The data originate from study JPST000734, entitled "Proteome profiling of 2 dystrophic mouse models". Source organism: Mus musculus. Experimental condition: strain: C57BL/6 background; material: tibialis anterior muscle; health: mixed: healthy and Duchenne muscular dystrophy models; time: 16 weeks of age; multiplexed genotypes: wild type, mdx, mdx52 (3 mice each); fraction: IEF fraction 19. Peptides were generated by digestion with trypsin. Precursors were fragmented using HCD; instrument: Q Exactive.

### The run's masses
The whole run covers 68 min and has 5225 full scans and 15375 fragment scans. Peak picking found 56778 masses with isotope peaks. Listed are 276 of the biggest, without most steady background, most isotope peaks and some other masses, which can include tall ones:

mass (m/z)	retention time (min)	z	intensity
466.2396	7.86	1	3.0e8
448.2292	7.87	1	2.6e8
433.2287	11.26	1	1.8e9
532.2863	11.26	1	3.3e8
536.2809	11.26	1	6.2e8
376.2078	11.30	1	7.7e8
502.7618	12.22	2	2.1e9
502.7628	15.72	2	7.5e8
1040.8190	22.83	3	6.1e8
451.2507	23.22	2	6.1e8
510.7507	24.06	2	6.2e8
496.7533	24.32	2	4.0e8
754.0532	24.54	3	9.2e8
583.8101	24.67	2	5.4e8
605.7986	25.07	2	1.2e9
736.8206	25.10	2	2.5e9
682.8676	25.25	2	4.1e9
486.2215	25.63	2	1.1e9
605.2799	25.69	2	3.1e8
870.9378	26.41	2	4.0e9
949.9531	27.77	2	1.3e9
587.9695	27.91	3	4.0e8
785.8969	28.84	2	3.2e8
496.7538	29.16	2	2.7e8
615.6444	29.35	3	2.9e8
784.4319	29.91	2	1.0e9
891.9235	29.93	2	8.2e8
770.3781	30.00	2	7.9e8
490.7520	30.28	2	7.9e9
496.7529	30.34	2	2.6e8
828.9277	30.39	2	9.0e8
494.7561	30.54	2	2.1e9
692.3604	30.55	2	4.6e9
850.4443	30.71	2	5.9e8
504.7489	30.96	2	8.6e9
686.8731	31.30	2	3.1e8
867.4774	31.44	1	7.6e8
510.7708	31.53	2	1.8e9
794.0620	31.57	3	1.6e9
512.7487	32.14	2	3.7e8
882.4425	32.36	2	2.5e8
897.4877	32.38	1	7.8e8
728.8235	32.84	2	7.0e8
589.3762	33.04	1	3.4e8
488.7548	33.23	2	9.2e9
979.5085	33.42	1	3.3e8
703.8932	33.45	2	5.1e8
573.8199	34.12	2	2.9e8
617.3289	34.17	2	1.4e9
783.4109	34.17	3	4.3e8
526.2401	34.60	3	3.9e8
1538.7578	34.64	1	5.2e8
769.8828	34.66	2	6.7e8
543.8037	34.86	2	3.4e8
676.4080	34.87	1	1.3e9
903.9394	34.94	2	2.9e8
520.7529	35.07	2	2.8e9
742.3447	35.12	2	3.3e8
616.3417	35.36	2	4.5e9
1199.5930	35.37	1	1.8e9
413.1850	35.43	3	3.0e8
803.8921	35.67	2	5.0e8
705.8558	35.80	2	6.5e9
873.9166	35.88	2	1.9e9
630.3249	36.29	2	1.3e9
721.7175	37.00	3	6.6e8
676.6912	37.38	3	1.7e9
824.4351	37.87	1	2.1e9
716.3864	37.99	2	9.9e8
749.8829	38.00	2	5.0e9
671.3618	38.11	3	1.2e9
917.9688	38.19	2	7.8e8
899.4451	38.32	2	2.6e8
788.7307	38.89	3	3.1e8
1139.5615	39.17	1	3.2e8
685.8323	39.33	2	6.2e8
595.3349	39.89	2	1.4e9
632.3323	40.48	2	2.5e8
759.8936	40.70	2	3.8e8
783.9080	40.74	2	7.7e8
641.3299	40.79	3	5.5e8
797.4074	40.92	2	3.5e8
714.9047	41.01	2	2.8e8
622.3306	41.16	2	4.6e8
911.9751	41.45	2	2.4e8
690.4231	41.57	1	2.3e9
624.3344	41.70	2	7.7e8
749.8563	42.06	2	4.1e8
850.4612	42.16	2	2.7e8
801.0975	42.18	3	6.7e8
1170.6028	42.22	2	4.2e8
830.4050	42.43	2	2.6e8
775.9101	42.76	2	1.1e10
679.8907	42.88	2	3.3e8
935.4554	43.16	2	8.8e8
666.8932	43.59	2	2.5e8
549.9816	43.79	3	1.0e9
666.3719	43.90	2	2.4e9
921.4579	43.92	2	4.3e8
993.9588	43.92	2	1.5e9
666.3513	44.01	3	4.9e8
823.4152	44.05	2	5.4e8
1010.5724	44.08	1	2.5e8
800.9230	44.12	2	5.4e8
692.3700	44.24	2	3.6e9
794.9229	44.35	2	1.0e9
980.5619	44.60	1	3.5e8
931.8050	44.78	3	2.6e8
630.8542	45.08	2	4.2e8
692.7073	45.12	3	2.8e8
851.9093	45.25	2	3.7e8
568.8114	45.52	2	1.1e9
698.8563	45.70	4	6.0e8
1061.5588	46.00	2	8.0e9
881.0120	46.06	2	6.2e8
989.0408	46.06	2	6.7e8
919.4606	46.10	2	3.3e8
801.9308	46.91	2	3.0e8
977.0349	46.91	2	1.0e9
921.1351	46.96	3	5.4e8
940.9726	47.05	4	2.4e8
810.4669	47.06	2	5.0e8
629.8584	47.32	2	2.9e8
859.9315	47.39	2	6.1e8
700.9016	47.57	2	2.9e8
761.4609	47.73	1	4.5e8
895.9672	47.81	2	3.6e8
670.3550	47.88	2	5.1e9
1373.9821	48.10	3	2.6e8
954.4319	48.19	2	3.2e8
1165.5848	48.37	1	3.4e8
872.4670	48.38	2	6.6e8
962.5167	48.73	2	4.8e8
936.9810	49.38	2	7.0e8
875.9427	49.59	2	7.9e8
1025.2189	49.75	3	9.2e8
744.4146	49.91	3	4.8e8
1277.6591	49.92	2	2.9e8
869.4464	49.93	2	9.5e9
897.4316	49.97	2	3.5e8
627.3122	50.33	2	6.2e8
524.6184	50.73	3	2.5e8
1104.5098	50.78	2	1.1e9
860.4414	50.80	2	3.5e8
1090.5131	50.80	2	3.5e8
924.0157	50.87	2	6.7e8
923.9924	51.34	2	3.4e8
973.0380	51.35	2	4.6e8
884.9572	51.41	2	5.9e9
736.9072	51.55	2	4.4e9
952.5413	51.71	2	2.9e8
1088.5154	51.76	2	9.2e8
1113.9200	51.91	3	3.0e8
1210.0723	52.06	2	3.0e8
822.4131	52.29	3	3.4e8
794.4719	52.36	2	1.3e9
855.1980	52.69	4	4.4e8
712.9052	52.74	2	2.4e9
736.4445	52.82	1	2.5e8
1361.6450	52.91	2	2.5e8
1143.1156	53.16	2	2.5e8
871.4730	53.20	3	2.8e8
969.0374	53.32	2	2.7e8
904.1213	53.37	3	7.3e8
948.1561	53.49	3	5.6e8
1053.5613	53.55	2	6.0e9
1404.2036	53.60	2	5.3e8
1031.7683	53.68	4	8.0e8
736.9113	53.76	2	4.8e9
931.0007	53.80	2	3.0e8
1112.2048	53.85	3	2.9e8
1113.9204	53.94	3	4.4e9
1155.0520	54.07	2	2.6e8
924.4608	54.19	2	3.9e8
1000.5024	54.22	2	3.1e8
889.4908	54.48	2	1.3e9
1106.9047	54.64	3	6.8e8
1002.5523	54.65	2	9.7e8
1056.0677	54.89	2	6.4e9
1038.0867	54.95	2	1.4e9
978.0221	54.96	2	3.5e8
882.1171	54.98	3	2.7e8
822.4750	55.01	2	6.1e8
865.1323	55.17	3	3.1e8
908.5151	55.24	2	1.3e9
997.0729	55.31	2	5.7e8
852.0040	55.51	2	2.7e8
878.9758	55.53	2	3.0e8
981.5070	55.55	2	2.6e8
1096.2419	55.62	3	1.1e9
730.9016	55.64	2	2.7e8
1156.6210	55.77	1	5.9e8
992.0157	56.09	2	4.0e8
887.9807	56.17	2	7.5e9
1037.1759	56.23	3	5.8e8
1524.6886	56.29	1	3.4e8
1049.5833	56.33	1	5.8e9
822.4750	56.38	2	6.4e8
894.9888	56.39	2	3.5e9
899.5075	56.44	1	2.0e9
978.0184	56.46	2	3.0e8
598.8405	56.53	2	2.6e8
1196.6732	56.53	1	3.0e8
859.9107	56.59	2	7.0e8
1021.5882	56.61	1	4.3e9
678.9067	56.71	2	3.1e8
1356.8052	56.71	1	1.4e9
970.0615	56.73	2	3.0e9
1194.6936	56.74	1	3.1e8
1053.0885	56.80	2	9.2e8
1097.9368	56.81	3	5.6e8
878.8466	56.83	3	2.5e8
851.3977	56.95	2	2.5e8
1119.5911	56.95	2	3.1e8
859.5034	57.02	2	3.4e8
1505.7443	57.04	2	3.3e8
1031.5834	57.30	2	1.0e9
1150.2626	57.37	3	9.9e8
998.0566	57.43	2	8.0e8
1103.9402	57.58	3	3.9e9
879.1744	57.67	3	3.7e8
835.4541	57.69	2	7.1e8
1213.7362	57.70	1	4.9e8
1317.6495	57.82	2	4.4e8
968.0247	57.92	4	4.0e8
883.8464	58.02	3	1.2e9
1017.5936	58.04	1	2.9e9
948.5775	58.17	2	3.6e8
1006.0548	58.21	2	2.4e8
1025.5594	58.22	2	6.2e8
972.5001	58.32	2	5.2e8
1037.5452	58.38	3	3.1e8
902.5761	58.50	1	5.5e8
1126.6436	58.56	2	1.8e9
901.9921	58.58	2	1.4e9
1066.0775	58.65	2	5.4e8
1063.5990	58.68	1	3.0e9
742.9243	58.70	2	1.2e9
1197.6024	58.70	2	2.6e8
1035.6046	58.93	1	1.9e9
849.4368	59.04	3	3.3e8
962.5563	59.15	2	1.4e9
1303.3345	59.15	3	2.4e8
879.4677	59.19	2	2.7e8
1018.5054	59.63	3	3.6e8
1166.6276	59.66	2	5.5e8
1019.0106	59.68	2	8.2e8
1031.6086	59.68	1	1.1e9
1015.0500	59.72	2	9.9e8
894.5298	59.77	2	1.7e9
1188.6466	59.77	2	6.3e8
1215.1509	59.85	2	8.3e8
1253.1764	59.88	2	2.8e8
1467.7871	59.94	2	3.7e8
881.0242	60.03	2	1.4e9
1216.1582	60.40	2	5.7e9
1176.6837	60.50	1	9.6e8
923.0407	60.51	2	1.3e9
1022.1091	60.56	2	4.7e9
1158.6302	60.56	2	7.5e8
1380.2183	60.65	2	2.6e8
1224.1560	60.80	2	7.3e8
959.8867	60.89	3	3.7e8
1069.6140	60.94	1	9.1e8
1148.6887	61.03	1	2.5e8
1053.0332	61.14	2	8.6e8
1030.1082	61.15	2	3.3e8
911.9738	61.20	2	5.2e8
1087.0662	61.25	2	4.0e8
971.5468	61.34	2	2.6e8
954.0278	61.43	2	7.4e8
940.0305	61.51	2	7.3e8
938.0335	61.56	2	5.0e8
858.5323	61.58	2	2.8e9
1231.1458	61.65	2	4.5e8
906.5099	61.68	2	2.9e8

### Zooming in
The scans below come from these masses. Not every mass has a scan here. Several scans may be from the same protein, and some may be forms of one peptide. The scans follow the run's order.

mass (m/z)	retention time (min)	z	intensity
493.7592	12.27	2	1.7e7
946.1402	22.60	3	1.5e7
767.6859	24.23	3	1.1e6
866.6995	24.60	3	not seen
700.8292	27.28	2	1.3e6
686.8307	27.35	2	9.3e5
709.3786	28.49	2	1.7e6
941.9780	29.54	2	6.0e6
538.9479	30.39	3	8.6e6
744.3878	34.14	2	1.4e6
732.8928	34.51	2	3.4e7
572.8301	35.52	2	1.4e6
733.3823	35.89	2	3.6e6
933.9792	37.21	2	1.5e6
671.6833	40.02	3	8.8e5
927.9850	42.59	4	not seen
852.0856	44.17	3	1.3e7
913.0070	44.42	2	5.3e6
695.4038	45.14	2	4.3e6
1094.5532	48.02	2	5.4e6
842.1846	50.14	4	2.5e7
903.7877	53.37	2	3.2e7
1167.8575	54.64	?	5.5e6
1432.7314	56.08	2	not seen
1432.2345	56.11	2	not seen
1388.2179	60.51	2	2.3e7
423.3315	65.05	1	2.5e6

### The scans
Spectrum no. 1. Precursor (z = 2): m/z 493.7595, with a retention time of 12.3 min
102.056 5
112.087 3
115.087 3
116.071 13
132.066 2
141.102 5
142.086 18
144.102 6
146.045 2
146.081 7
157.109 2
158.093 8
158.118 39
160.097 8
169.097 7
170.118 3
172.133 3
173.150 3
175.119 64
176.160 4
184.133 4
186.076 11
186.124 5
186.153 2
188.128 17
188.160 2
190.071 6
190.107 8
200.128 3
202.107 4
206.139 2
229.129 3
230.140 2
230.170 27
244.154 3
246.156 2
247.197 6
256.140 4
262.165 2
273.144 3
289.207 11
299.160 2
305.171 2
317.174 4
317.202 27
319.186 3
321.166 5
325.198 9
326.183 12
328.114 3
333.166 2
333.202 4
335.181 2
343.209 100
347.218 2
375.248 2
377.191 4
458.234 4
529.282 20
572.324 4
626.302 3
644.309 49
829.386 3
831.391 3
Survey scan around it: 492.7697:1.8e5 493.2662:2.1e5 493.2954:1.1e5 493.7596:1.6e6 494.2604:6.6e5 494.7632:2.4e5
Top candidate: [TMT6plex]-SPDDPAR
Confidence: high
From: Beta-enolase (Eno3, P21550)
Marked peaks: 175.119 y1 | 246.156 y2 | 343.209 y3 | 458.234 y4 | 317.202 b1 | 529.282 b3 | 644.309 b4 | 157.109 y1-H2O | 158.093 y1-NH3 | 229.129 y2-NH3 | 325.198 y3-H2O | 326.183 y3-NH3 | 626.302 b4-H2O | 289.207 a1 | 141.102 internal PA-CO | 169.097 internal PA | 328.114 internal PDD | 112.087 imm. R-NH3 | 230.170 cleaved tag

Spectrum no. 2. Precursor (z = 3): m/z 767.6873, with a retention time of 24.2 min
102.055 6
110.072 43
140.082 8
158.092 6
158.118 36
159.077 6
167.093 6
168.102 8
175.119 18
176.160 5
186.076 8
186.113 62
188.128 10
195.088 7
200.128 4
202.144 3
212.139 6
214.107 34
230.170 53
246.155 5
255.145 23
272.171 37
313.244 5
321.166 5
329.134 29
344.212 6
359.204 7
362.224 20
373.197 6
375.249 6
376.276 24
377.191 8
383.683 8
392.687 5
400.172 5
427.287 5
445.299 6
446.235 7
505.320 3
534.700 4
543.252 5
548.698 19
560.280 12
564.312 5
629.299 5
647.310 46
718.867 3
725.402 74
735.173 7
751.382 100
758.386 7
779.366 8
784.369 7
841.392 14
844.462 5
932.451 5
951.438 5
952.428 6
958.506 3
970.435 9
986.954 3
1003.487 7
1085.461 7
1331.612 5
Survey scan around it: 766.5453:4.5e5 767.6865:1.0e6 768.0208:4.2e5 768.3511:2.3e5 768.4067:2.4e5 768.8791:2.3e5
Top candidate: [TMT6plex]-IDASK[Succinyl]NEEDEGHSNSSPR
Confidence: fairly high
From: Heterogeneous nuclear ribonucleoprotein D0 (Hnrnpd, Q60668)
Marked peaks: 175.119 y1 | 272.171 y2 | 359.204 y3 | 446.235 y4 | 560.280 y5 | 647.310 y6 | 784.369 y7 | 392.687 y7^2 | 841.392 y8 | 970.435 y9 | 1085.461 y10 | 844.462 b5 | 958.506 b6 | 1331.612 b9 | 158.092 y1-NH3 | 255.145 y2-NH3 | 543.252 y5-NH3 | 629.299 y6-H2O | 383.683 y7-H2O^2 | 952.428 y9-H2O | 102.055 imm. E | 110.072 imm. H | 230.170 cleaved tag

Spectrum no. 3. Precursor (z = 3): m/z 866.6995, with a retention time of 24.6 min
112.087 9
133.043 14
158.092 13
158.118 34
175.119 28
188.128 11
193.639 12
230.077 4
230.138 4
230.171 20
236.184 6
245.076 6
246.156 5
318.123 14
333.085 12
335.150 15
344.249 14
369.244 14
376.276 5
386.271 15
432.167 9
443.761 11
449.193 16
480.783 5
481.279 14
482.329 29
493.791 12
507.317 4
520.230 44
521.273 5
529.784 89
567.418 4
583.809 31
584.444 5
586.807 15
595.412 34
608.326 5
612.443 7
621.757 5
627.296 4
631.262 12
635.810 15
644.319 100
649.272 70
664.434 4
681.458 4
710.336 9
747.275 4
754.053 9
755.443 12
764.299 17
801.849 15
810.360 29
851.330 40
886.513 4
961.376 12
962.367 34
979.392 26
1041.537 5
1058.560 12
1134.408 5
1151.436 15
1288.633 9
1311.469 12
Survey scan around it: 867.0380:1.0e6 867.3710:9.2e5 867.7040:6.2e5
Top candidate: [TMT6plex]-RLLC[Carbamidomethyl]NGDNDC[Carbamidomethyl]GDQSDEANC[Carbamidomethyl]R
Confidence: high
From: Complement component C8 beta chain (C8b, Q8BH35)
Marked peaks: 175.119 y1 | 335.150 y2 | 449.193 y3 | 520.230 y4 | 649.272 y5 | 764.299 y6 | 851.330 y7 | 979.392 y8 | 1151.436 y10 | 1311.469 y11 | 386.271 b1 | 193.639 b1^2 | 612.443 b3 | 886.513 b5 | 443.761 b5^2 | 1058.560 b7 | 529.784 b7^2 | 586.807 b8^2 | 644.319 b9^2 | 810.360 b12^2 | 158.092 y1-NH3 | 318.123 y2-NH3 | 432.167 y3-NH3 | 631.262 y5-H2O | 747.275 y6-NH3 | 961.376 y8-H2O | 962.367 y8-NH3 | 1134.408 y10-NH3 | 482.329 b2-NH3 | 595.412 b3-NH3 | 755.443 b4-NH3 | 1041.537 b7-NH3 | 521.273 b7-NH3^2 | 635.810 b9-NH3^2 | 801.849 b12-NH3^2 | 584.444 a3 | 230.077 internal DN | 245.076 internal DE | 333.085 internal DC[Carbamidomethyl]G | 112.087 imm. R-NH3 | 133.043 imm. C(cam) | 230.171 cleaved tag

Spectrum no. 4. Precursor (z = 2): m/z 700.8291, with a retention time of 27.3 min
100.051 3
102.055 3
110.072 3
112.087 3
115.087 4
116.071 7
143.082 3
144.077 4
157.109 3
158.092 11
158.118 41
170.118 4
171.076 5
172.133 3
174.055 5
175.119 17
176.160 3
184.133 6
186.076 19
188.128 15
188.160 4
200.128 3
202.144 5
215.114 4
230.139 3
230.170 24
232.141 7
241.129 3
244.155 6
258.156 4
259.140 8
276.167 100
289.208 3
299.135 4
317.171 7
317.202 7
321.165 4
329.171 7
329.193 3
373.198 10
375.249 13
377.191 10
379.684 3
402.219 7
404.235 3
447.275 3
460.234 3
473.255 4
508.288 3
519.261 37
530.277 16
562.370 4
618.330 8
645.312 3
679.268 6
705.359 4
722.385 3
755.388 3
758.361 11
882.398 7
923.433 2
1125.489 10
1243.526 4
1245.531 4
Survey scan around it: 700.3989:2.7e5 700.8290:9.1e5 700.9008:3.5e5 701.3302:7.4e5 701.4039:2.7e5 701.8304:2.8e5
Top candidate: [TMT6plex]-SSDVSW[Dioxidation]SDTR
Confidence: fairly high
From: Transcription elongation regulator 1 (Tcerg1, Q8CGF7)
Marked peaks: 175.119 y1 | 276.167 y2 | 882.398 y7 | 317.202 b1 | 404.235 b2 | 519.261 b3 | 618.330 b4 | 705.359 b5 | 923.433 b6 | 1125.489 b8 | 157.109 y1-H2O | 158.092 y1-NH3 | 258.156 y2-H2O | 259.140 y2-NH3 | 679.268 y5-NH3 | 289.208 a1 | 112.087 imm. R-NH3 | 230.170 cleaved tag

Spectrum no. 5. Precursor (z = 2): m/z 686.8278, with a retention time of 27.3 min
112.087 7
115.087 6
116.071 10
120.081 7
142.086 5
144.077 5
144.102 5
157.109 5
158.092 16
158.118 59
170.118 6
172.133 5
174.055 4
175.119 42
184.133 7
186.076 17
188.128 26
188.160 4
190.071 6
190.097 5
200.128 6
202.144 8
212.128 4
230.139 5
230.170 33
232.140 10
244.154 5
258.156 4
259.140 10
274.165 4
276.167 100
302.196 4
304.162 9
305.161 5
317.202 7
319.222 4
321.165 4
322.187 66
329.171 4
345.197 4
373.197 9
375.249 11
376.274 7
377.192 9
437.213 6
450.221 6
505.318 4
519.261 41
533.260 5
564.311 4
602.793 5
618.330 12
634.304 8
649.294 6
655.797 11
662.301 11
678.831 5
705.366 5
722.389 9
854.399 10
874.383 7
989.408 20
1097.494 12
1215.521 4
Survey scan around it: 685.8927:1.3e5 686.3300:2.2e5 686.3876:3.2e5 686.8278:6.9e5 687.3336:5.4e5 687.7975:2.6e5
Against scan 4, this peptide measures about 28.00 Da lighter. Recurring here: that scan's b1, b3, b4, b5, y1 and y2. Shifted by that mass: that scan's b8 to 1097.494, y7 to 854.399.
Top candidate: [TMT6plex]-SSDVSW[Trp->Kynurenin]SDTR
Confidence: fairly high
From: Transcription elongation regulator 1 (Tcerg1, Q8CGF7)
Marked peaks: 175.119 y1 | 276.167 y2 | 854.399 y7 | 317.202 b1 | 519.261 b3 | 618.330 b4 | 705.366 b5 | 1097.494 b8 | 157.109 y1-H2O | 158.092 y1-NH3 | 258.156 y2-H2O | 259.140 y2-NH3 | 112.087 imm. R-NH3 | 230.170 cleaved tag

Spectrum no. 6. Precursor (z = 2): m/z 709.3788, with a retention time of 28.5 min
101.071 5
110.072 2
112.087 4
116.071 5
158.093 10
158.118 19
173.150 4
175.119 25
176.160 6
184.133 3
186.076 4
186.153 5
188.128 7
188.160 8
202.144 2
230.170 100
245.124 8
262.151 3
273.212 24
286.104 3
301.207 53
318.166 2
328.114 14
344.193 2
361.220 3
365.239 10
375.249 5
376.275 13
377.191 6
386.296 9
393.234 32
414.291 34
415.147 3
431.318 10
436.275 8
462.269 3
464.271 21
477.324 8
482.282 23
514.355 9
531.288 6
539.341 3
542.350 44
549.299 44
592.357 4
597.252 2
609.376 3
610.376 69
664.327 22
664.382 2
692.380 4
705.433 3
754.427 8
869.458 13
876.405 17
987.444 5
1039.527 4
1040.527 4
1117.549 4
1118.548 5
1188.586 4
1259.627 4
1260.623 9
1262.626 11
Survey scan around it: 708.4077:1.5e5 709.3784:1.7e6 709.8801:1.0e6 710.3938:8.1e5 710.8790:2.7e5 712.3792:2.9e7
Top candidate: [TMT6plex]-ALQPDDSTVSR
Confidence: high
From: HEAT repeat-containing protein 6 (Heatr6, Q6P1G0)
Marked peaks: 175.119 y1 | 262.151 y2 | 361.220 y3 | 462.269 y4 | 549.299 y5 | 664.327 y6 | 876.405 y8 | 1117.549 y10 | 301.207 b1 | 414.291 b2 | 542.350 b3 | 754.427 b5 | 869.458 b6 | 158.093 y1-NH3 | 245.124 y2-NH3 | 344.193 y3-NH3 | 531.288 y5-H2O | 987.444 y9-NH3 | 1039.527 b8-H2O | 273.212 a1 | 386.296 a2 | 514.355 a3 | 328.114 internal PDD | 415.147 internal PDDS | 101.071 imm. Q | 112.087 imm. R-NH3 | 230.170 cleaved tag | 1040.527 b8-H2O iso1 | 1118.548 y10 iso1

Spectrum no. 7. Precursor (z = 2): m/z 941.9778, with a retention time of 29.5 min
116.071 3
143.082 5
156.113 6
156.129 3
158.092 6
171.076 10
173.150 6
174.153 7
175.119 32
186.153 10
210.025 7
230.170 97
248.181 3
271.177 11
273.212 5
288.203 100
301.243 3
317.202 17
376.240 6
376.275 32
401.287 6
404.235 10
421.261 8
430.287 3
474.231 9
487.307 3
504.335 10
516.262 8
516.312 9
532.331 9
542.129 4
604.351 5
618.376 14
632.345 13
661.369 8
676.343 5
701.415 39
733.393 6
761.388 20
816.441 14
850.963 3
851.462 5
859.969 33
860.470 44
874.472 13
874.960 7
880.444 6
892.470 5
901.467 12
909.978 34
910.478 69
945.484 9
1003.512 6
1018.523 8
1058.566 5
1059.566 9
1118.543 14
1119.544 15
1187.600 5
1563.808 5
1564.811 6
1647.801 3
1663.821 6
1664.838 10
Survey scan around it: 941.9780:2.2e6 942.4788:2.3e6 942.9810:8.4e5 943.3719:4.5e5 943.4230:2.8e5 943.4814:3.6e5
Top candidate: [TMT6plex]-SSK[Succinyl]ELEDM[Oxidation]NQK[TMT6plex]
Confidence: fairly high
From: Troponin I, fast skeletal muscle (Tnni2, P13412)
Marked peaks: 376.275 y1 | 504.335 y2 | 618.376 y3 | 880.444 y5 | 317.202 b1 | 404.235 b2 | 632.345 b3 | 761.388 b4 | 874.472 b5 | 1003.512 b6 | 1118.543 b7 | 487.307 y2-NH3 | 701.415 y4-CH4SO | 816.441 y5-CH4SO | 945.484 y6-CH4SO | 1058.566 y7-CH4SO | 376.240 a2 | 604.351 a3 | 733.393 a4 | 909.978 precursor-CH4SO^2 | 230.170 cleaved tag | 910.478 precursor-CH4SO^2 iso1 | 1119.544 b7 iso1

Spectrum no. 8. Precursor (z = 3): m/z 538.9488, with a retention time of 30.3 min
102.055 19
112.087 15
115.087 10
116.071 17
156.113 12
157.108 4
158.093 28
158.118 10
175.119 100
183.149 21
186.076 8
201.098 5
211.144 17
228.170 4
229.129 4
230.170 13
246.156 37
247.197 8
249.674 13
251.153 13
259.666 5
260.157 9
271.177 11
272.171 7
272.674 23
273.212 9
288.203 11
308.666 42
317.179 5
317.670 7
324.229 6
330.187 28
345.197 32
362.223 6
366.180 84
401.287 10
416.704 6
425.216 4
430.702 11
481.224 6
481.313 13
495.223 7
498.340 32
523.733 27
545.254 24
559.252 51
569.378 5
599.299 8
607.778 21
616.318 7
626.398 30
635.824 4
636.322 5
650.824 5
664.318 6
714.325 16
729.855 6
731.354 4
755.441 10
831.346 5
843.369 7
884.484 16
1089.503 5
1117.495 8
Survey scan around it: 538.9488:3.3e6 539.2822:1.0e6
Top candidate: [TMT6plex]-DRDDEEGAPLLR
Confidence: high
From: H(+)/Cl(-) exchange transporter 7 (Clcn7, O70496)
Marked peaks: 175.119 y1 | 288.203 y2 | 401.287 y3 | 498.340 y4 | 249.674 y4^2 | 569.378 y5 | 626.398 y6 | 755.441 y7 | 884.484 y8 | 635.824 y11^2 | 345.197 b1 | 251.153 b2^2 | 308.666 b3^2 | 731.354 b4 | 366.180 b4^2 | 430.702 b5^2 | 495.223 b6^2 | 523.733 b7^2 | 1117.495 b8 | 559.252 b8^2 | 607.778 b9^2 | 664.318 b10^2 | 157.108 y1-H2O | 158.093 y1-NH3 | 271.177 y2-NH3 | 481.313 y4-NH3 | 599.299 b3-NH3 | 714.325 b4-NH3 | 843.369 b5-NH3 | 1089.503 a8 | 183.149 internal PL-CO | 211.144 internal PL | 324.229 internal PLL | 102.055 imm. E | 112.087 imm. R-NH3 | 230.170 cleaved tag | 636.322 y11^2 iso1

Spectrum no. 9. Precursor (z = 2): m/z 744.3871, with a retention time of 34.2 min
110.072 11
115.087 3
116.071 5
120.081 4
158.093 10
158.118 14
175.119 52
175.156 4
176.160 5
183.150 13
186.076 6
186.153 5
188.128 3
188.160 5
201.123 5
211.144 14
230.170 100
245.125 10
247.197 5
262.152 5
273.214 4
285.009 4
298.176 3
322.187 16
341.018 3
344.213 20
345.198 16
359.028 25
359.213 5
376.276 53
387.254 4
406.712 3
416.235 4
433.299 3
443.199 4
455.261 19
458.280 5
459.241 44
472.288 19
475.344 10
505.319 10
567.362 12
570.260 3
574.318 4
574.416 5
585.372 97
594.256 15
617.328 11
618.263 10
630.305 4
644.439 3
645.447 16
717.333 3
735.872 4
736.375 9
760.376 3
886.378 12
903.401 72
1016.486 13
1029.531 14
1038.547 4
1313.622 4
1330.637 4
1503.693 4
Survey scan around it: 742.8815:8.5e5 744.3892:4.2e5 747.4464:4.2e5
Top candidate: [TMT6plex]-NN[Deamidated]GNSADLPLSR
Confidence: fairly high
From: OTU domain-containing protein 4 (Otud4, B2RRE7)
Marked peaks: 175.119 y1 | 262.152 y2 | 472.288 y4 | 585.372 y5 | 1029.531 y10 | 344.213 b1 | 459.241 b2 | 630.305 b4 | 717.333 b5 | 903.401 b7 | 1016.486 b8 | 158.093 y1-NH3 | 245.125 y2-NH3 | 455.261 y4-NH3 | 567.362 y5-H2O | 886.378 b7-NH3 | 735.872 precursor-NH3^2 | 183.150 internal LP-CO | 201.123 internal LS | 211.144 internal LP | 298.176 internal PLS | 230.170 cleaved tag

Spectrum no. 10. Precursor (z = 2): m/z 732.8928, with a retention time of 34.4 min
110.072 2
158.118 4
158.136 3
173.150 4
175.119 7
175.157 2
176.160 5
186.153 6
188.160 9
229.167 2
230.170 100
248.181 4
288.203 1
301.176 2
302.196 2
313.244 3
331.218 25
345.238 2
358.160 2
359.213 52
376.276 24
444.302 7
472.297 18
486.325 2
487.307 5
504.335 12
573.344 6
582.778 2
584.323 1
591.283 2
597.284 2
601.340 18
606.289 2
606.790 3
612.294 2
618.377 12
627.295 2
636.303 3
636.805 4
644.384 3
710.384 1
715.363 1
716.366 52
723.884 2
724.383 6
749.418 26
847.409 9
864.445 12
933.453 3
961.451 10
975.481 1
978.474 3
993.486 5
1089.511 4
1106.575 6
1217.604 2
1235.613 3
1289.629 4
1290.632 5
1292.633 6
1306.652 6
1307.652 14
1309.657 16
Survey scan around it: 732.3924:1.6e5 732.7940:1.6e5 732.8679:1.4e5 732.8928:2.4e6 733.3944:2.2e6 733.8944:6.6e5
Relative to scan 7, the neutral mass is about 418.17 Da lighter. Shared peaks include that scan's y1, y2 and y3.
Top candidate: [TMT6plex]-ELEDMNQK[TMT6plex]
Confidence: high
From: Troponin I, fast skeletal muscle (Tnni2, P13412)
Marked peaks: 376.276 y1 | 504.335 y2 | 618.377 y3 | 749.418 y4 | 864.445 y5 | 993.486 y6 | 1106.575 y7 | 359.213 b1 | 472.297 b2 | 601.340 b3 | 716.366 b4 | 847.409 b5 | 961.451 b6 | 1089.511 b7 | 486.325 y2-H2O | 487.307 y2-NH3 | 975.481 y6-H2O | 331.218 a1 | 444.302 a2 | 573.344 a3 | 933.453 a6 | 723.884 precursor-H2O^2 | 724.383 precursor-NH3^2 | 358.160 internal LED | 230.170 cleaved tag

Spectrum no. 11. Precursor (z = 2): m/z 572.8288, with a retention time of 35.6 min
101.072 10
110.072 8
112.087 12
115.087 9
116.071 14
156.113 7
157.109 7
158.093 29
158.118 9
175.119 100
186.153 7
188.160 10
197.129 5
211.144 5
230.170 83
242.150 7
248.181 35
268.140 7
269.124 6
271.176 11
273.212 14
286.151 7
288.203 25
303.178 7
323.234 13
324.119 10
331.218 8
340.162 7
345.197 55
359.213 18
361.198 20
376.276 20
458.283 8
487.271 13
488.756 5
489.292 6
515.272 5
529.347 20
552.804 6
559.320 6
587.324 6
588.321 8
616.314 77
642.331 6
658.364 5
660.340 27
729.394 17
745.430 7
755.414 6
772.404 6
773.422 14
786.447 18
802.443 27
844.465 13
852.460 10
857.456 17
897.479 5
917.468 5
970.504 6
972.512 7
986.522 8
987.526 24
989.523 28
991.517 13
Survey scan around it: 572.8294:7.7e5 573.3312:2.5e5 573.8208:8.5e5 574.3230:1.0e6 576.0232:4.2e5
Top candidate: [TMT6plex]-EGAELQLR
Confidence: fairly high
From: Lysosomal alpha-glucosidase (Gaa, P70699)
Marked peaks: 175.119 y1 | 288.203 y2 | 529.347 y4 | 786.447 y7 | 359.213 b1 | 487.271 b3 | 616.314 b4 | 729.394 b5 | 857.456 b6 | 157.109 y1-H2O | 158.093 y1-NH3 | 271.176 y2-NH3 | 331.218 a1 | 588.321 a4 | 101.072 imm. Q | 112.087 imm. R-NH3 | 230.170 cleaved tag
Likely interfering peptide: [TMT6plex]-DIDSLAQR [z=2] - 303.178 y2 | 458.283 b2 | 660.340 b4 | 773.422 b5 | 802.443 y7 | 844.465 b6

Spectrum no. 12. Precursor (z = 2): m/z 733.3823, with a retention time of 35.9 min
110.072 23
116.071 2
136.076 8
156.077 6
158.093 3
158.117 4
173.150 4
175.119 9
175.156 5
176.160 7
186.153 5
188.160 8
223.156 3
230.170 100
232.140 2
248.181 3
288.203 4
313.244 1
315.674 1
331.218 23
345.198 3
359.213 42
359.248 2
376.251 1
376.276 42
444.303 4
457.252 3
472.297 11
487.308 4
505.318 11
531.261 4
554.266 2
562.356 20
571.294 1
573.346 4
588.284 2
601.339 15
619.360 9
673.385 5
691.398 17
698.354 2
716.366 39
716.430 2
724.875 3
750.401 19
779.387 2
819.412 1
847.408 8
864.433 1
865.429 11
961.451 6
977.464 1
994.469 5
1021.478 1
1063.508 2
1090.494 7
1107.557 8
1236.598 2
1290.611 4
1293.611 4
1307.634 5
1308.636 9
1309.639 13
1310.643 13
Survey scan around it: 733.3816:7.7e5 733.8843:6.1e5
Relative to scan 10, this peptide measures about 0.98 Da heavier. Shared peaks include that scan's b1, b2, b3, b4, b5, b6 and y1. Moved by the same mass: scan 10's b7 to 1090.494, y2 to 505.318, y3 to 619.360, y4 to 750.401, y5 to 865.429.
Top candidate: [TMT6plex]-ELEDMNQ[Deamidated]K[TMT6plex]
Confidence: high
From: Troponin I, fast skeletal muscle (Tnni2, P13412)
Marked peaks: 376.276 y1 | 505.318 y2 | 619.360 y3 | 750.401 y4 | 865.429 y5 | 994.469 y6 | 1107.557 y7 | 359.213 b1 | 472.297 b2 | 601.339 b3 | 716.366 b4 | 847.408 b5 | 961.451 b6 | 1090.494 b7 | 359.248 y1-NH3 | 487.308 y2-H2O | 698.354 b4-H2O | 331.218 a1 | 444.303 a2 | 573.346 a3 | 819.412 a5 | 724.875 precursor-NH3^2 | 230.170 cleaved tag

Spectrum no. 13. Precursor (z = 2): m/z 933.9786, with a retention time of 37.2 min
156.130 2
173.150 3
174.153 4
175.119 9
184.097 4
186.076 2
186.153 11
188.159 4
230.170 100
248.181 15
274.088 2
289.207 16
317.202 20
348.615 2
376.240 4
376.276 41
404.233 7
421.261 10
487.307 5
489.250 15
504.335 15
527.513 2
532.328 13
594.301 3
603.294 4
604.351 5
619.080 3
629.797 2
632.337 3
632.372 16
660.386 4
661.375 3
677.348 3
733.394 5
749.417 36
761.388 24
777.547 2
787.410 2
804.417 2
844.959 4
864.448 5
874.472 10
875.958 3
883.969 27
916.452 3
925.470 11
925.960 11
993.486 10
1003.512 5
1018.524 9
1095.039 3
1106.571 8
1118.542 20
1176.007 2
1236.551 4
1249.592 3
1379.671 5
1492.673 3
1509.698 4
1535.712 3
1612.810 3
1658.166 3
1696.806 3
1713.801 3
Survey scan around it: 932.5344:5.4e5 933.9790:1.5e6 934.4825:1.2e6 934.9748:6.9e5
Against scan 7, this peptide measures about 16.00 Da lighter. Shared peaks include scan 7's b1, b2, b4, b5, b6, b7, y1 and y2. Moved by the same mass: that scan's y5 to 864.448.
Top candidate: [TMT6plex]-SSK[Succinyl]ELEDMNQK[TMT6plex]
Confidence: fairly high
From: Troponin I, fast skeletal muscle (Tnni2, P13412)
Marked peaks: 376.276 y1 | 504.335 y2 | 749.417 y4 | 864.448 y5 | 993.486 y6 | 1106.571 y7 | 317.202 b1 | 404.233 b2 | 761.388 b4 | 874.472 b5 | 1003.512 b6 | 1118.542 b7 | 1249.592 b8 | 487.307 y2-NH3 | 289.207 a1 | 376.240 a2 | 604.351 a3 | 733.394 a4 | 925.470 precursor-NH3^2 | 230.170 cleaved tag

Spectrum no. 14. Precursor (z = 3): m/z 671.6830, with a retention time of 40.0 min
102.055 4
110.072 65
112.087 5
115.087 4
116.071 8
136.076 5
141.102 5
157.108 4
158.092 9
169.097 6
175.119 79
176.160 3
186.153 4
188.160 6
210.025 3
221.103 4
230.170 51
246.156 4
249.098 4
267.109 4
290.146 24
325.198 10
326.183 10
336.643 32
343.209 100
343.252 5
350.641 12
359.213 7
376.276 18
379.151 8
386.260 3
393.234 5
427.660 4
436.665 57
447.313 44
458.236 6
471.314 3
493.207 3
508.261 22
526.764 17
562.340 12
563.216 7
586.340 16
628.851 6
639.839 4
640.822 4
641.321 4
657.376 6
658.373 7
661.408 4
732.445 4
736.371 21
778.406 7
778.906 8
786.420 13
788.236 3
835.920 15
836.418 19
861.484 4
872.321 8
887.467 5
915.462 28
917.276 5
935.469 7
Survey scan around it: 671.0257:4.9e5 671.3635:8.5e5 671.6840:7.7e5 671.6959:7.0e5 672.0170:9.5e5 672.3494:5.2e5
Relative to scan 1, the neutral mass is about 1026.52 Da heavier. Shared peaks include scan 1's y1, y2, y3 and y4.
Top candidate: [TMT6plex]-YDLDFK[TMT6plex]SP[Oxidation]DDPAR
Confidence: low
From: Beta-enolase (Eno3, P21550), if the peptide is right
Marked peaks: 175.119 y1 | 246.156 y2 | 343.209 y3 | 458.236 y4 | 393.234 b1 | 508.261 b2 | 736.371 b4 | 778.406 b9^2 | 835.920 b10^2 | 157.108 y1-H2O | 158.092 y1-NH3 | 325.198 y3-H2O | 326.183 y3-NH3 | 112.087 imm. R-NH3 | 136.076 imm. Y | 230.170 cleaved tag | 778.906 b9^2 iso1 | 836.418 b10^2 iso1

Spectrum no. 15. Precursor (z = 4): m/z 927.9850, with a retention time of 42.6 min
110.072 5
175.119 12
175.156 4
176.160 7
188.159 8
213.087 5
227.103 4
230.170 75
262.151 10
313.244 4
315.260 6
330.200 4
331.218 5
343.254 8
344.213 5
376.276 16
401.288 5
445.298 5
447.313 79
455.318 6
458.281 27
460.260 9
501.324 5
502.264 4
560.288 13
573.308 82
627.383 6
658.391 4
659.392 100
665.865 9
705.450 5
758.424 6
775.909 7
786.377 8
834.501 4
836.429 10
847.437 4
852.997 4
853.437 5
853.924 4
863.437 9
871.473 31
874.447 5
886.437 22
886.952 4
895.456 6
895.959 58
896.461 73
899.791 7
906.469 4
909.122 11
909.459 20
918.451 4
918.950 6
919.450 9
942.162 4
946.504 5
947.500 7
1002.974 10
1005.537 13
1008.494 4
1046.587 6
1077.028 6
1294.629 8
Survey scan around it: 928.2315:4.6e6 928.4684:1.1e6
Top candidate: [TMT6plex]-IDDPTDSK[TMT6plex]PEDW[Dioxidation]DK[TMT6plex]PEHIPDPDAK[TMT6plex]
Confidence: fairly high
From: Calreticulin (Calr, P14211)
Marked peaks: 376.276 y1 | 447.313 y2 | 659.392 y4 | 330.200 y4^2 | 871.473 y6 | 343.254 b1 | 458.281 b2 | 573.308 b3 | 886.437 b6 | 665.865 b8^2 | 836.429 b11^2 | 1002.974 b13^2 | 863.437 b16^3 | 909.122 b17^3 | 315.260 a1 | 213.087 internal DP | 227.103 internal PE | 445.298 internal SK[TMT6plex] | 455.318 internal K[TMT6plex]P | 758.424 internal PTDSK[TMT6plex] | 110.072 imm. H | 230.170 cleaved tag | 909.459 b17^3 iso1

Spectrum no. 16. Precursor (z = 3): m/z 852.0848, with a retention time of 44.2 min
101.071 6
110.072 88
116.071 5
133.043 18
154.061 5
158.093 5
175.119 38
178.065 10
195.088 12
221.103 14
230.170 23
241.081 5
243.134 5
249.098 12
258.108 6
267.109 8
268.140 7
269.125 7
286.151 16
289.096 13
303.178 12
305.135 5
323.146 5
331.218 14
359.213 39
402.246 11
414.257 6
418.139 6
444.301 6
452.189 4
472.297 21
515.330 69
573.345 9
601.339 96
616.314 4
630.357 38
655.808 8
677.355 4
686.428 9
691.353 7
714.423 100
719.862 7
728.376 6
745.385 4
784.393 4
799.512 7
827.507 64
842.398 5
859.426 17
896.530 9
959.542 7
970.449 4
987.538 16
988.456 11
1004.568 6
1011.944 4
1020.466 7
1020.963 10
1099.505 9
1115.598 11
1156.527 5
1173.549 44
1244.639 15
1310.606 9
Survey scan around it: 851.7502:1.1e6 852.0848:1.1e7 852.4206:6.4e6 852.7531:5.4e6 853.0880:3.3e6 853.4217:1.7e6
Top candidate: [TMT6plex]-EIELLC[Carbamidomethyl]QEHGQENDDLVQR
Confidence: high
From: Microtubule-associated protein RP/EB family member 2 (Mapre2, Q8R001)
Marked peaks: 175.119 y1 | 303.178 y2 | 402.246 y3 | 515.330 y4 | 630.357 y5 | 745.385 y6 | 859.426 y7 | 1173.549 y10 | 1310.606 y11 | 655.808 y11^2 | 359.213 b1 | 472.297 b2 | 601.339 b3 | 714.423 b4 | 827.507 b5 | 987.538 b6 | 1115.598 b7 | 1244.639 b8 | 691.353 b9^2 | 719.862 b10^2 | 1020.466 b15^2 | 158.093 y1-NH3 | 286.151 y2-NH3 | 842.398 y7-NH3 | 1099.505 y9-NH3 | 1156.527 y10-NH3 | 1011.944 b15-NH3^2 | 331.218 a1 | 444.301 a2 | 573.345 a3 | 686.428 a4 | 799.512 a5 | 959.542 a6 | 195.088 internal HG | 243.134 internal IE | 249.098 internal EH-H2O | 258.108 internal QE | 267.109 internal EH | 289.096 internal C[Carbamidomethyl]Q | 323.146 internal HGQ | 418.139 internal C[Carbamidomethyl]QE | 452.189 internal QEHG | 101.071 imm. Q | 110.072 imm. H | 133.043 imm. C(cam) | 230.170 cleaved tag | 1020.963 b15^2 iso1

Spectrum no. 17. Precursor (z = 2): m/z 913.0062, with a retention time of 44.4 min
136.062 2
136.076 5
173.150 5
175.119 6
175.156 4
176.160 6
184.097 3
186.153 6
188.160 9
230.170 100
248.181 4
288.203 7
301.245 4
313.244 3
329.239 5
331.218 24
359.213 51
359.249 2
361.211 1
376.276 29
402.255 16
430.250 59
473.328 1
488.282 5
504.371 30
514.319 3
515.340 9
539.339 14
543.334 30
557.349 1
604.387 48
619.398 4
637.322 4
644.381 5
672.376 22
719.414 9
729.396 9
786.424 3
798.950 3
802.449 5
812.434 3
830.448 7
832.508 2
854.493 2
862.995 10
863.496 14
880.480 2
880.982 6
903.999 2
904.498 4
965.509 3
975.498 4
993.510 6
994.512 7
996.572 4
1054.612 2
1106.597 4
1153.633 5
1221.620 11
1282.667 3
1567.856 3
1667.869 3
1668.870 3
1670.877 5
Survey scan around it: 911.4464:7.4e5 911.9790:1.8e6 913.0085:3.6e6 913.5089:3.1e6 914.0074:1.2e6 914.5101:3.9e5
Top candidate: [TMT6plex]-EAIEGTYIDK[Succinyl]K[TMT6plex]
Confidence: fairly high
From: Small ribosomal subunit protein uS17 (Rps11, P62281)
Marked peaks: 376.276 y1 | 604.387 y2 | 719.414 y3 | 1153.633 y7 | 1282.667 y8 | 359.213 b1 | 430.250 b2 | 543.334 b3 | 672.376 b4 | 729.396 b5 | 830.448 b6 | 993.510 b7 | 1106.597 b8 | 1221.620 b9 | 359.249 y1-NH3 | 812.434 b6-H2O | 975.498 b7-H2O | 331.218 a1 | 402.255 a2 | 515.340 a3 | 644.381 a4 | 802.449 a6 | 965.509 a7 | 903.999 precursor-H2O^2 | 904.498 precursor-NH3^2 | 136.076 imm. Y | 230.170 cleaved tag | 994.512 b7 iso1

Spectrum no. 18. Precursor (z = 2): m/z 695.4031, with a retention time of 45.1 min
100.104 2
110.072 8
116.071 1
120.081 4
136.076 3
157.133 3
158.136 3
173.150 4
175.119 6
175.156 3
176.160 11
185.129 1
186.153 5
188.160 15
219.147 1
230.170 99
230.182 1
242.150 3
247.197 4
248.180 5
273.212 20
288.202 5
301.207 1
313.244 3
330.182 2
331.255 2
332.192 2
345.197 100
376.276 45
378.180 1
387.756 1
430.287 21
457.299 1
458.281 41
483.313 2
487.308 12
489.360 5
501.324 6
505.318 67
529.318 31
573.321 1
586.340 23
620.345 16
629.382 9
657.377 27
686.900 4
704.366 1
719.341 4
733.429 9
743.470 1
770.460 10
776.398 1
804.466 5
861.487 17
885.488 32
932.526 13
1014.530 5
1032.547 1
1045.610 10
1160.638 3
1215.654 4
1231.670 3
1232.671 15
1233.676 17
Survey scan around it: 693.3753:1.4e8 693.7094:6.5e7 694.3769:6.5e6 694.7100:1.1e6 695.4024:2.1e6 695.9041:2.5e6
Top candidate: [TMT6plex]-DLAGALDEK[TMT6plex]
Confidence: high
From: ADP-ribosylation factor-like protein 8A (Arl8a, Q8VEH3)
Marked peaks: 376.276 y1 | 505.318 y2 | 620.345 y3 | 733.429 y4 | 804.466 y5 | 861.487 y6 | 932.526 y7 | 1045.610 y8 | 345.197 b1 | 458.281 b2 | 529.318 b3 | 586.340 b4 | 657.377 b5 | 770.460 b6 | 885.488 b7 | 1014.530 b8 | 487.308 y2-H2O | 430.287 a2 | 501.324 a3 | 629.382 a5 | 157.133 internal LA-CO | 185.129 internal LA | 242.150 internal LAG | 230.170 cleaved tag

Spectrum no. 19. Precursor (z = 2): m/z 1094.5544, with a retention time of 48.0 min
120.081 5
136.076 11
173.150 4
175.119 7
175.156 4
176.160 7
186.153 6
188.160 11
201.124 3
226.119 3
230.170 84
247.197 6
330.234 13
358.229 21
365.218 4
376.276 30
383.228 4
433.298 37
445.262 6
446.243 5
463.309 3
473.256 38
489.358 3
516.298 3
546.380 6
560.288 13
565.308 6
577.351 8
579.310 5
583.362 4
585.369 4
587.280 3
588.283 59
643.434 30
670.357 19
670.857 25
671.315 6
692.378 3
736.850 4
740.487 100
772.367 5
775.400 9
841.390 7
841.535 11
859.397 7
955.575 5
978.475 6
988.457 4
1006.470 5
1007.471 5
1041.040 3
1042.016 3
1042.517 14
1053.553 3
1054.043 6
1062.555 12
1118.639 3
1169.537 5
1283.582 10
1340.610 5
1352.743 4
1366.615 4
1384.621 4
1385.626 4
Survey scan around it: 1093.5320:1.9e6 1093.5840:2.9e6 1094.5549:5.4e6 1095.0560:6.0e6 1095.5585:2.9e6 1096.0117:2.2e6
Top candidate: [TMT6plex]-QDDM[Oxidation]TSFYNTPPLGK[TMT6plex]
Confidence: high
From: Phosphorylase b kinase regulatory subunit beta (Phkb, Q7TSH2)
Marked peaks: 376.276 y1 | 433.298 y2 | 546.380 y3 | 643.434 y4 | 740.487 y5 | 841.535 y6 | 955.575 y7 | 1118.639 y8 | 1352.743 y10 | 358.229 b1 | 473.256 b2 | 588.283 b3 | 671.315 b4-CH4SO | 772.367 b5-CH4SO | 859.397 b6-CH4SO | 1006.470 b7-CH4SO | 1169.537 b8-CH4SO | 1283.582 b9-CH4SO | 1384.621 b10-CH4SO | 330.234 a1 | 445.262 a2 | 560.288 a3 | 1062.555 precursor-CH4SO^2 | 365.218 internal PPLG | 120.081 imm. F | 136.076 imm. Y | 230.170 cleaved tag | 1007.471 b7-CH4SO iso1 | 1385.626 b10-CH4SO iso1

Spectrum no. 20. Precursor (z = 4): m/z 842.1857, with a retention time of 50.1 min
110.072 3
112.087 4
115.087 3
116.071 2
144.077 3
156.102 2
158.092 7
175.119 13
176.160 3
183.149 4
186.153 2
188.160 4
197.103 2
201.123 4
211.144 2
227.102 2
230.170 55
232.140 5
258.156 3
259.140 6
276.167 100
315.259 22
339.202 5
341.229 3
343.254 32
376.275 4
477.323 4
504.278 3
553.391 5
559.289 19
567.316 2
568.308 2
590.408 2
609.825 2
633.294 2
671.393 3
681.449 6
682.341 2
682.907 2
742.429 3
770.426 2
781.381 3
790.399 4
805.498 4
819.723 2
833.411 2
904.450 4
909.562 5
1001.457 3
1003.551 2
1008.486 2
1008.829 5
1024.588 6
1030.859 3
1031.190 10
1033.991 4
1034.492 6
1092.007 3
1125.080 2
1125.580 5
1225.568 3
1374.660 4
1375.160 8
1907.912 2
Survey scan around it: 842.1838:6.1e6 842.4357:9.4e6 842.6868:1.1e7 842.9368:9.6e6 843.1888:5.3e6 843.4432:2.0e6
Top candidate: [TMT6plex]-LPLQLDDAIRPEVEGEEDGRATVNQDTR
Confidence: fairly high
From: Aspartate--tRNA ligase, cytoplasmic (Dars1, Q922B2)
Marked peaks: 175.119 y1 | 276.167 y2 | 633.294 y5 | 833.411 y7 | 904.450 y8 | 559.289 y10^2 | 1001.457 y18^2 | 781.381 y21^3 | 819.723 y22^3 | 1008.486 y27^3 | 343.254 b1 | 553.391 b3 | 681.449 b4 | 909.562 b6 | 1024.588 b7 | 682.907 b10^2 | 1125.080 b18^2 | 1030.859 b26^3 | 158.092 y1-NH3 | 258.156 y2-H2O | 259.140 y2-NH3 | 315.259 a1 | 183.149 internal PL-CO | 201.123 internal TV | 211.144 internal PL | 227.102 internal PE | 339.202 internal PLQ | 341.229 internal AIR | 567.316 internal PLQLD | 682.341 internal PLQLDD | 112.087 imm. R-NH3 | 230.170 cleaved tag | 1008.829 y27^3 iso1 | 1031.190 b26^3 iso1 | 1125.580 b18^2 iso1

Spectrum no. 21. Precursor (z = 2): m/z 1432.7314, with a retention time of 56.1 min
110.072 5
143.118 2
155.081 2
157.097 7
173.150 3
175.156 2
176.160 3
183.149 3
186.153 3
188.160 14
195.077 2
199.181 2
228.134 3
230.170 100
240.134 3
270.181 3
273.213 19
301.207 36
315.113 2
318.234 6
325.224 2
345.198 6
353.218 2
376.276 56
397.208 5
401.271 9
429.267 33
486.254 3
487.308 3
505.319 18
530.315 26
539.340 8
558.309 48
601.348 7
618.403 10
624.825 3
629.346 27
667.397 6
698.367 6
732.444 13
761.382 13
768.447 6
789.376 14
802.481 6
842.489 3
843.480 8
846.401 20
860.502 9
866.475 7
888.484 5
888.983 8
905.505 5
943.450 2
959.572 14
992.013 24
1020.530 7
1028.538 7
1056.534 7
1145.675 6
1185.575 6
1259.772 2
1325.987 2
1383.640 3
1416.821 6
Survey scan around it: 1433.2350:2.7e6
Top candidate: [TMT6plex]-AQEAC[Carbamidomethyl]GPLEM[Oxidation]DSALSVVQNLEK[TMT6plex] at M+1
Confidence: high
From: Talin-1 (Tln1, P26039)
Marked peaks: 376.276 y1 | 505.319 y2 | 618.403 y3 | 732.444 y4 | 860.502 y5 | 959.572 y6 | 1145.675 y8 | 1416.821 y11 | 301.207 b1 | 429.267 b2 | 558.309 b3 | 629.346 b4 | 789.376 b5 | 846.401 b6 | 943.450 b7 | 1056.534 b8 | 1185.575 b9 | 487.308 y2-H2O | 842.489 y5-H2O | 843.480 y5-NH3 | 1383.640 b11-CH4SO | 273.213 a1 | 401.271 a2 | 530.315 a3 | 601.348 a4 | 761.382 a5 | 1028.538 a8 | 155.081 internal GP | 228.134 internal VQ | 315.113 internal C[Carbamidomethyl]GP | 397.208 internal GPLE | 230.170 cleaved tag

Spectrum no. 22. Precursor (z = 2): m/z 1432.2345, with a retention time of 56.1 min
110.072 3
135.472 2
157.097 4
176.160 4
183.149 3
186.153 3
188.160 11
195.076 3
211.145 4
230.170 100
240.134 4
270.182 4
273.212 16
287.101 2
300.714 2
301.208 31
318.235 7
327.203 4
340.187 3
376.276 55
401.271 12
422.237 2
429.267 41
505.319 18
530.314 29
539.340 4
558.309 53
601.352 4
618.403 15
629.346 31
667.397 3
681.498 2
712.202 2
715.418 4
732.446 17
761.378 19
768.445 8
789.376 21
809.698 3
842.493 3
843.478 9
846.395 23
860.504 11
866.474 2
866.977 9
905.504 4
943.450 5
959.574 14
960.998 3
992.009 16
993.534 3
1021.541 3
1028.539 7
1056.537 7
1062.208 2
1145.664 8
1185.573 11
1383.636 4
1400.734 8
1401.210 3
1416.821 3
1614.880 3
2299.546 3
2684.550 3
Top candidate: [TMT6plex]-AQEAC[Carbamidomethyl]GPLEM[Oxidation]DSALSVVQNLEK[TMT6plex]
Confidence: high
From: Talin-1 (Tln1, P26039)
Marked peaks: 376.276 y1 | 505.319 y2 | 618.403 y3 | 732.446 y4 | 860.504 y5 | 959.574 y6 | 1145.664 y8 | 1416.821 y11 | 301.208 b1 | 429.267 b2 | 558.309 b3 | 629.346 b4 | 789.376 b5 | 846.395 b6 | 943.450 b7 | 1056.537 b8 | 1185.573 b9 | 715.418 y4-NH3 | 842.493 y5-H2O | 843.478 y5-NH3 | 1614.880 y13-CH4SO | 1383.636 b11-CH4SO | 273.212 a1 | 401.271 a2 | 530.314 a3 | 601.352 a4 | 761.378 a5 | 1028.539 a8 | 183.149 internal PL-CO | 211.145 internal PL | 327.203 internal VVQ | 340.187 internal PLE | 230.170 cleaved tag

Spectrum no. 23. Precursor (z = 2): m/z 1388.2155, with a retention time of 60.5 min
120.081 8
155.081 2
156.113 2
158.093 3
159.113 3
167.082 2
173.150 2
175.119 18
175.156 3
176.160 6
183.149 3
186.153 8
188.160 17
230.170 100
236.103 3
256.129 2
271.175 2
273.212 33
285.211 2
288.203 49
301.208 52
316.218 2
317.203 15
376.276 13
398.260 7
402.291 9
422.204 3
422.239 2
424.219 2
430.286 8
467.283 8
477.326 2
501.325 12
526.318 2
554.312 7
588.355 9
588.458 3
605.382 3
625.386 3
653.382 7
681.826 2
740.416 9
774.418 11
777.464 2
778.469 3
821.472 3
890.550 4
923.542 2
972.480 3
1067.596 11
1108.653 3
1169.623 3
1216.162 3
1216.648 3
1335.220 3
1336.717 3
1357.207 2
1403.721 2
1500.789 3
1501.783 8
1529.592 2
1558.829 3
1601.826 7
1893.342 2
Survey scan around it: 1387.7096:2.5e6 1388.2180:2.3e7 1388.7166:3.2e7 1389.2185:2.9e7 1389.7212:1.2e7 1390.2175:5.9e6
Top candidate: [TMT6plex]-SIASADM[Oxidation]DFNQLEAFLTAQTK[TMT6plex]
Confidence: high
From: COMM domain-containing protein 1 (Commd1, Q8K4M5)
Marked peaks: 376.276 y1 | 477.326 y2 | 605.382 y3 | 777.464 y5 | 890.550 y6 | 1108.653 y8 | 317.203 b1 | 430.286 b2 | 501.325 b3 | 588.355 b4 | 774.418 b6 | 972.480 b8-CH4SO | 402.291 a2 | 120.081 imm. F | 230.170 cleaved tag

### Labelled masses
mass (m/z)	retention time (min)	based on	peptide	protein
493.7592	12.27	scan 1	[TMT6plex]-SPDDPAR	Eno3
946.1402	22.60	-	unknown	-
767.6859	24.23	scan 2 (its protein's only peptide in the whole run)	[TMT6plex]-IDASK[Succinyl]NEEDEGHSNSSPR	Hnrnpd (rests on one peptide)
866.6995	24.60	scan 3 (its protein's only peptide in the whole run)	[TMT6plex]-RLLC[Carbamidomethyl]NGDNDC[Carbamidomethyl]GDQSDEANC[Carbamidomethyl]R	C8b (rests on one peptide)
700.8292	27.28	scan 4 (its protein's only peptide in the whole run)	[TMT6plex]-SSDVSW[Dioxidation]SDTR	Tcerg1 (rests on one peptide)
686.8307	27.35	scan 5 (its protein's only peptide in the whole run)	[TMT6plex]-SSDVSW[Trp->Kynurenin]SDTR	Tcerg1 (rests on one peptide)
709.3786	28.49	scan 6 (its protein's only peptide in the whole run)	[TMT6plex]-ALQPDDSTVSR	Heatr6 (rests on one peptide)
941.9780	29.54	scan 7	[TMT6plex]-SSK[Succinyl]ELEDM[Oxidation]NQK[TMT6plex]	Tnni2
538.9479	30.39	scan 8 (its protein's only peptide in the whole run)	[TMT6plex]-DRDDEEGAPLLR	Clcn7 (rests on one peptide)
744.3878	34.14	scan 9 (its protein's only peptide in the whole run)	[TMT6plex]-NN[Deamidated]GNSADLPLSR	Otud4 (rests on one peptide)
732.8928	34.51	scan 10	[TMT6plex]-ELEDMNQK[TMT6plex]	Tnni2
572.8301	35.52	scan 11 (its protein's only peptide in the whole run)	[TMT6plex]-EGAELQLR	Gaa (rests on one peptide)
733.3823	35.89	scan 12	[TMT6plex]-ELEDMNQ[Deamidated]K[TMT6plex]	Tnni2
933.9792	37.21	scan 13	[TMT6plex]-SSK[Succinyl]ELEDMNQK[TMT6plex]	Tnni2
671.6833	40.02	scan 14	[TMT6plex]-YDLDFK[TMT6plex]SP[Oxidation]DDPAR (uncertain)	Eno3, if the peptide is right
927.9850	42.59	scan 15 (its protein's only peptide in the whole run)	[TMT6plex]-IDDPTDSK[TMT6plex]PEDW[Dioxidation]DK[TMT6plex]PEHIPDPDAK[TMT6plex]	Calr (rests on one peptide)
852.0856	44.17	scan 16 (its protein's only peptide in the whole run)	[TMT6plex]-EIELLC[Carbamidomethyl]QEHGQENDDLVQR	Mapre2 (rests on one peptide)
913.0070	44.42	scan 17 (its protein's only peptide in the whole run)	[TMT6plex]-EAIEGTYIDK[Succinyl]K[TMT6plex]	Rps11 (rests on one peptide)
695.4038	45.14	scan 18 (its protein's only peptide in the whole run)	[TMT6plex]-DLAGALDEK[TMT6plex]	Arl8a (rests on one peptide)
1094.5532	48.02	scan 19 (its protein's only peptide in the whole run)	[TMT6plex]-QDDM[Oxidation]TSFYNTPPLGK[TMT6plex]	Phkb (rests on one peptide)
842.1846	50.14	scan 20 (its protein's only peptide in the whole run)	[TMT6plex]-LPLQLDDAIRPEVEGEEDGRATVNQDTR	Dars1 (rests on one peptide)
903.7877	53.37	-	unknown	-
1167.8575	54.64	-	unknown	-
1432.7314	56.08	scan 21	[TMT6plex]-AQEAC[Carbamidomethyl]GPLEM[Oxidation]DSALSVVQNLEK[TMT6plex] at M+1	Tln1
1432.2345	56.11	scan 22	[TMT6plex]-AQEAC[Carbamidomethyl]GPLEM[Oxidation]DSALSVVQNLEK[TMT6plex]	Tln1
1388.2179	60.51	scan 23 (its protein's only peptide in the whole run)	[TMT6plex]-SIASADM[Oxidation]DFNQLEAFLTAQTK[TMT6plex]	Commd1 (rests on one peptide)
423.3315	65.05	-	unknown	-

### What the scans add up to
- Scans 7, 10, 12 and 13: 2 peptides of Troponin I, fast skeletal muscle (Tnni2, P13412). These scans cover residues 89-99 of its 182 residues.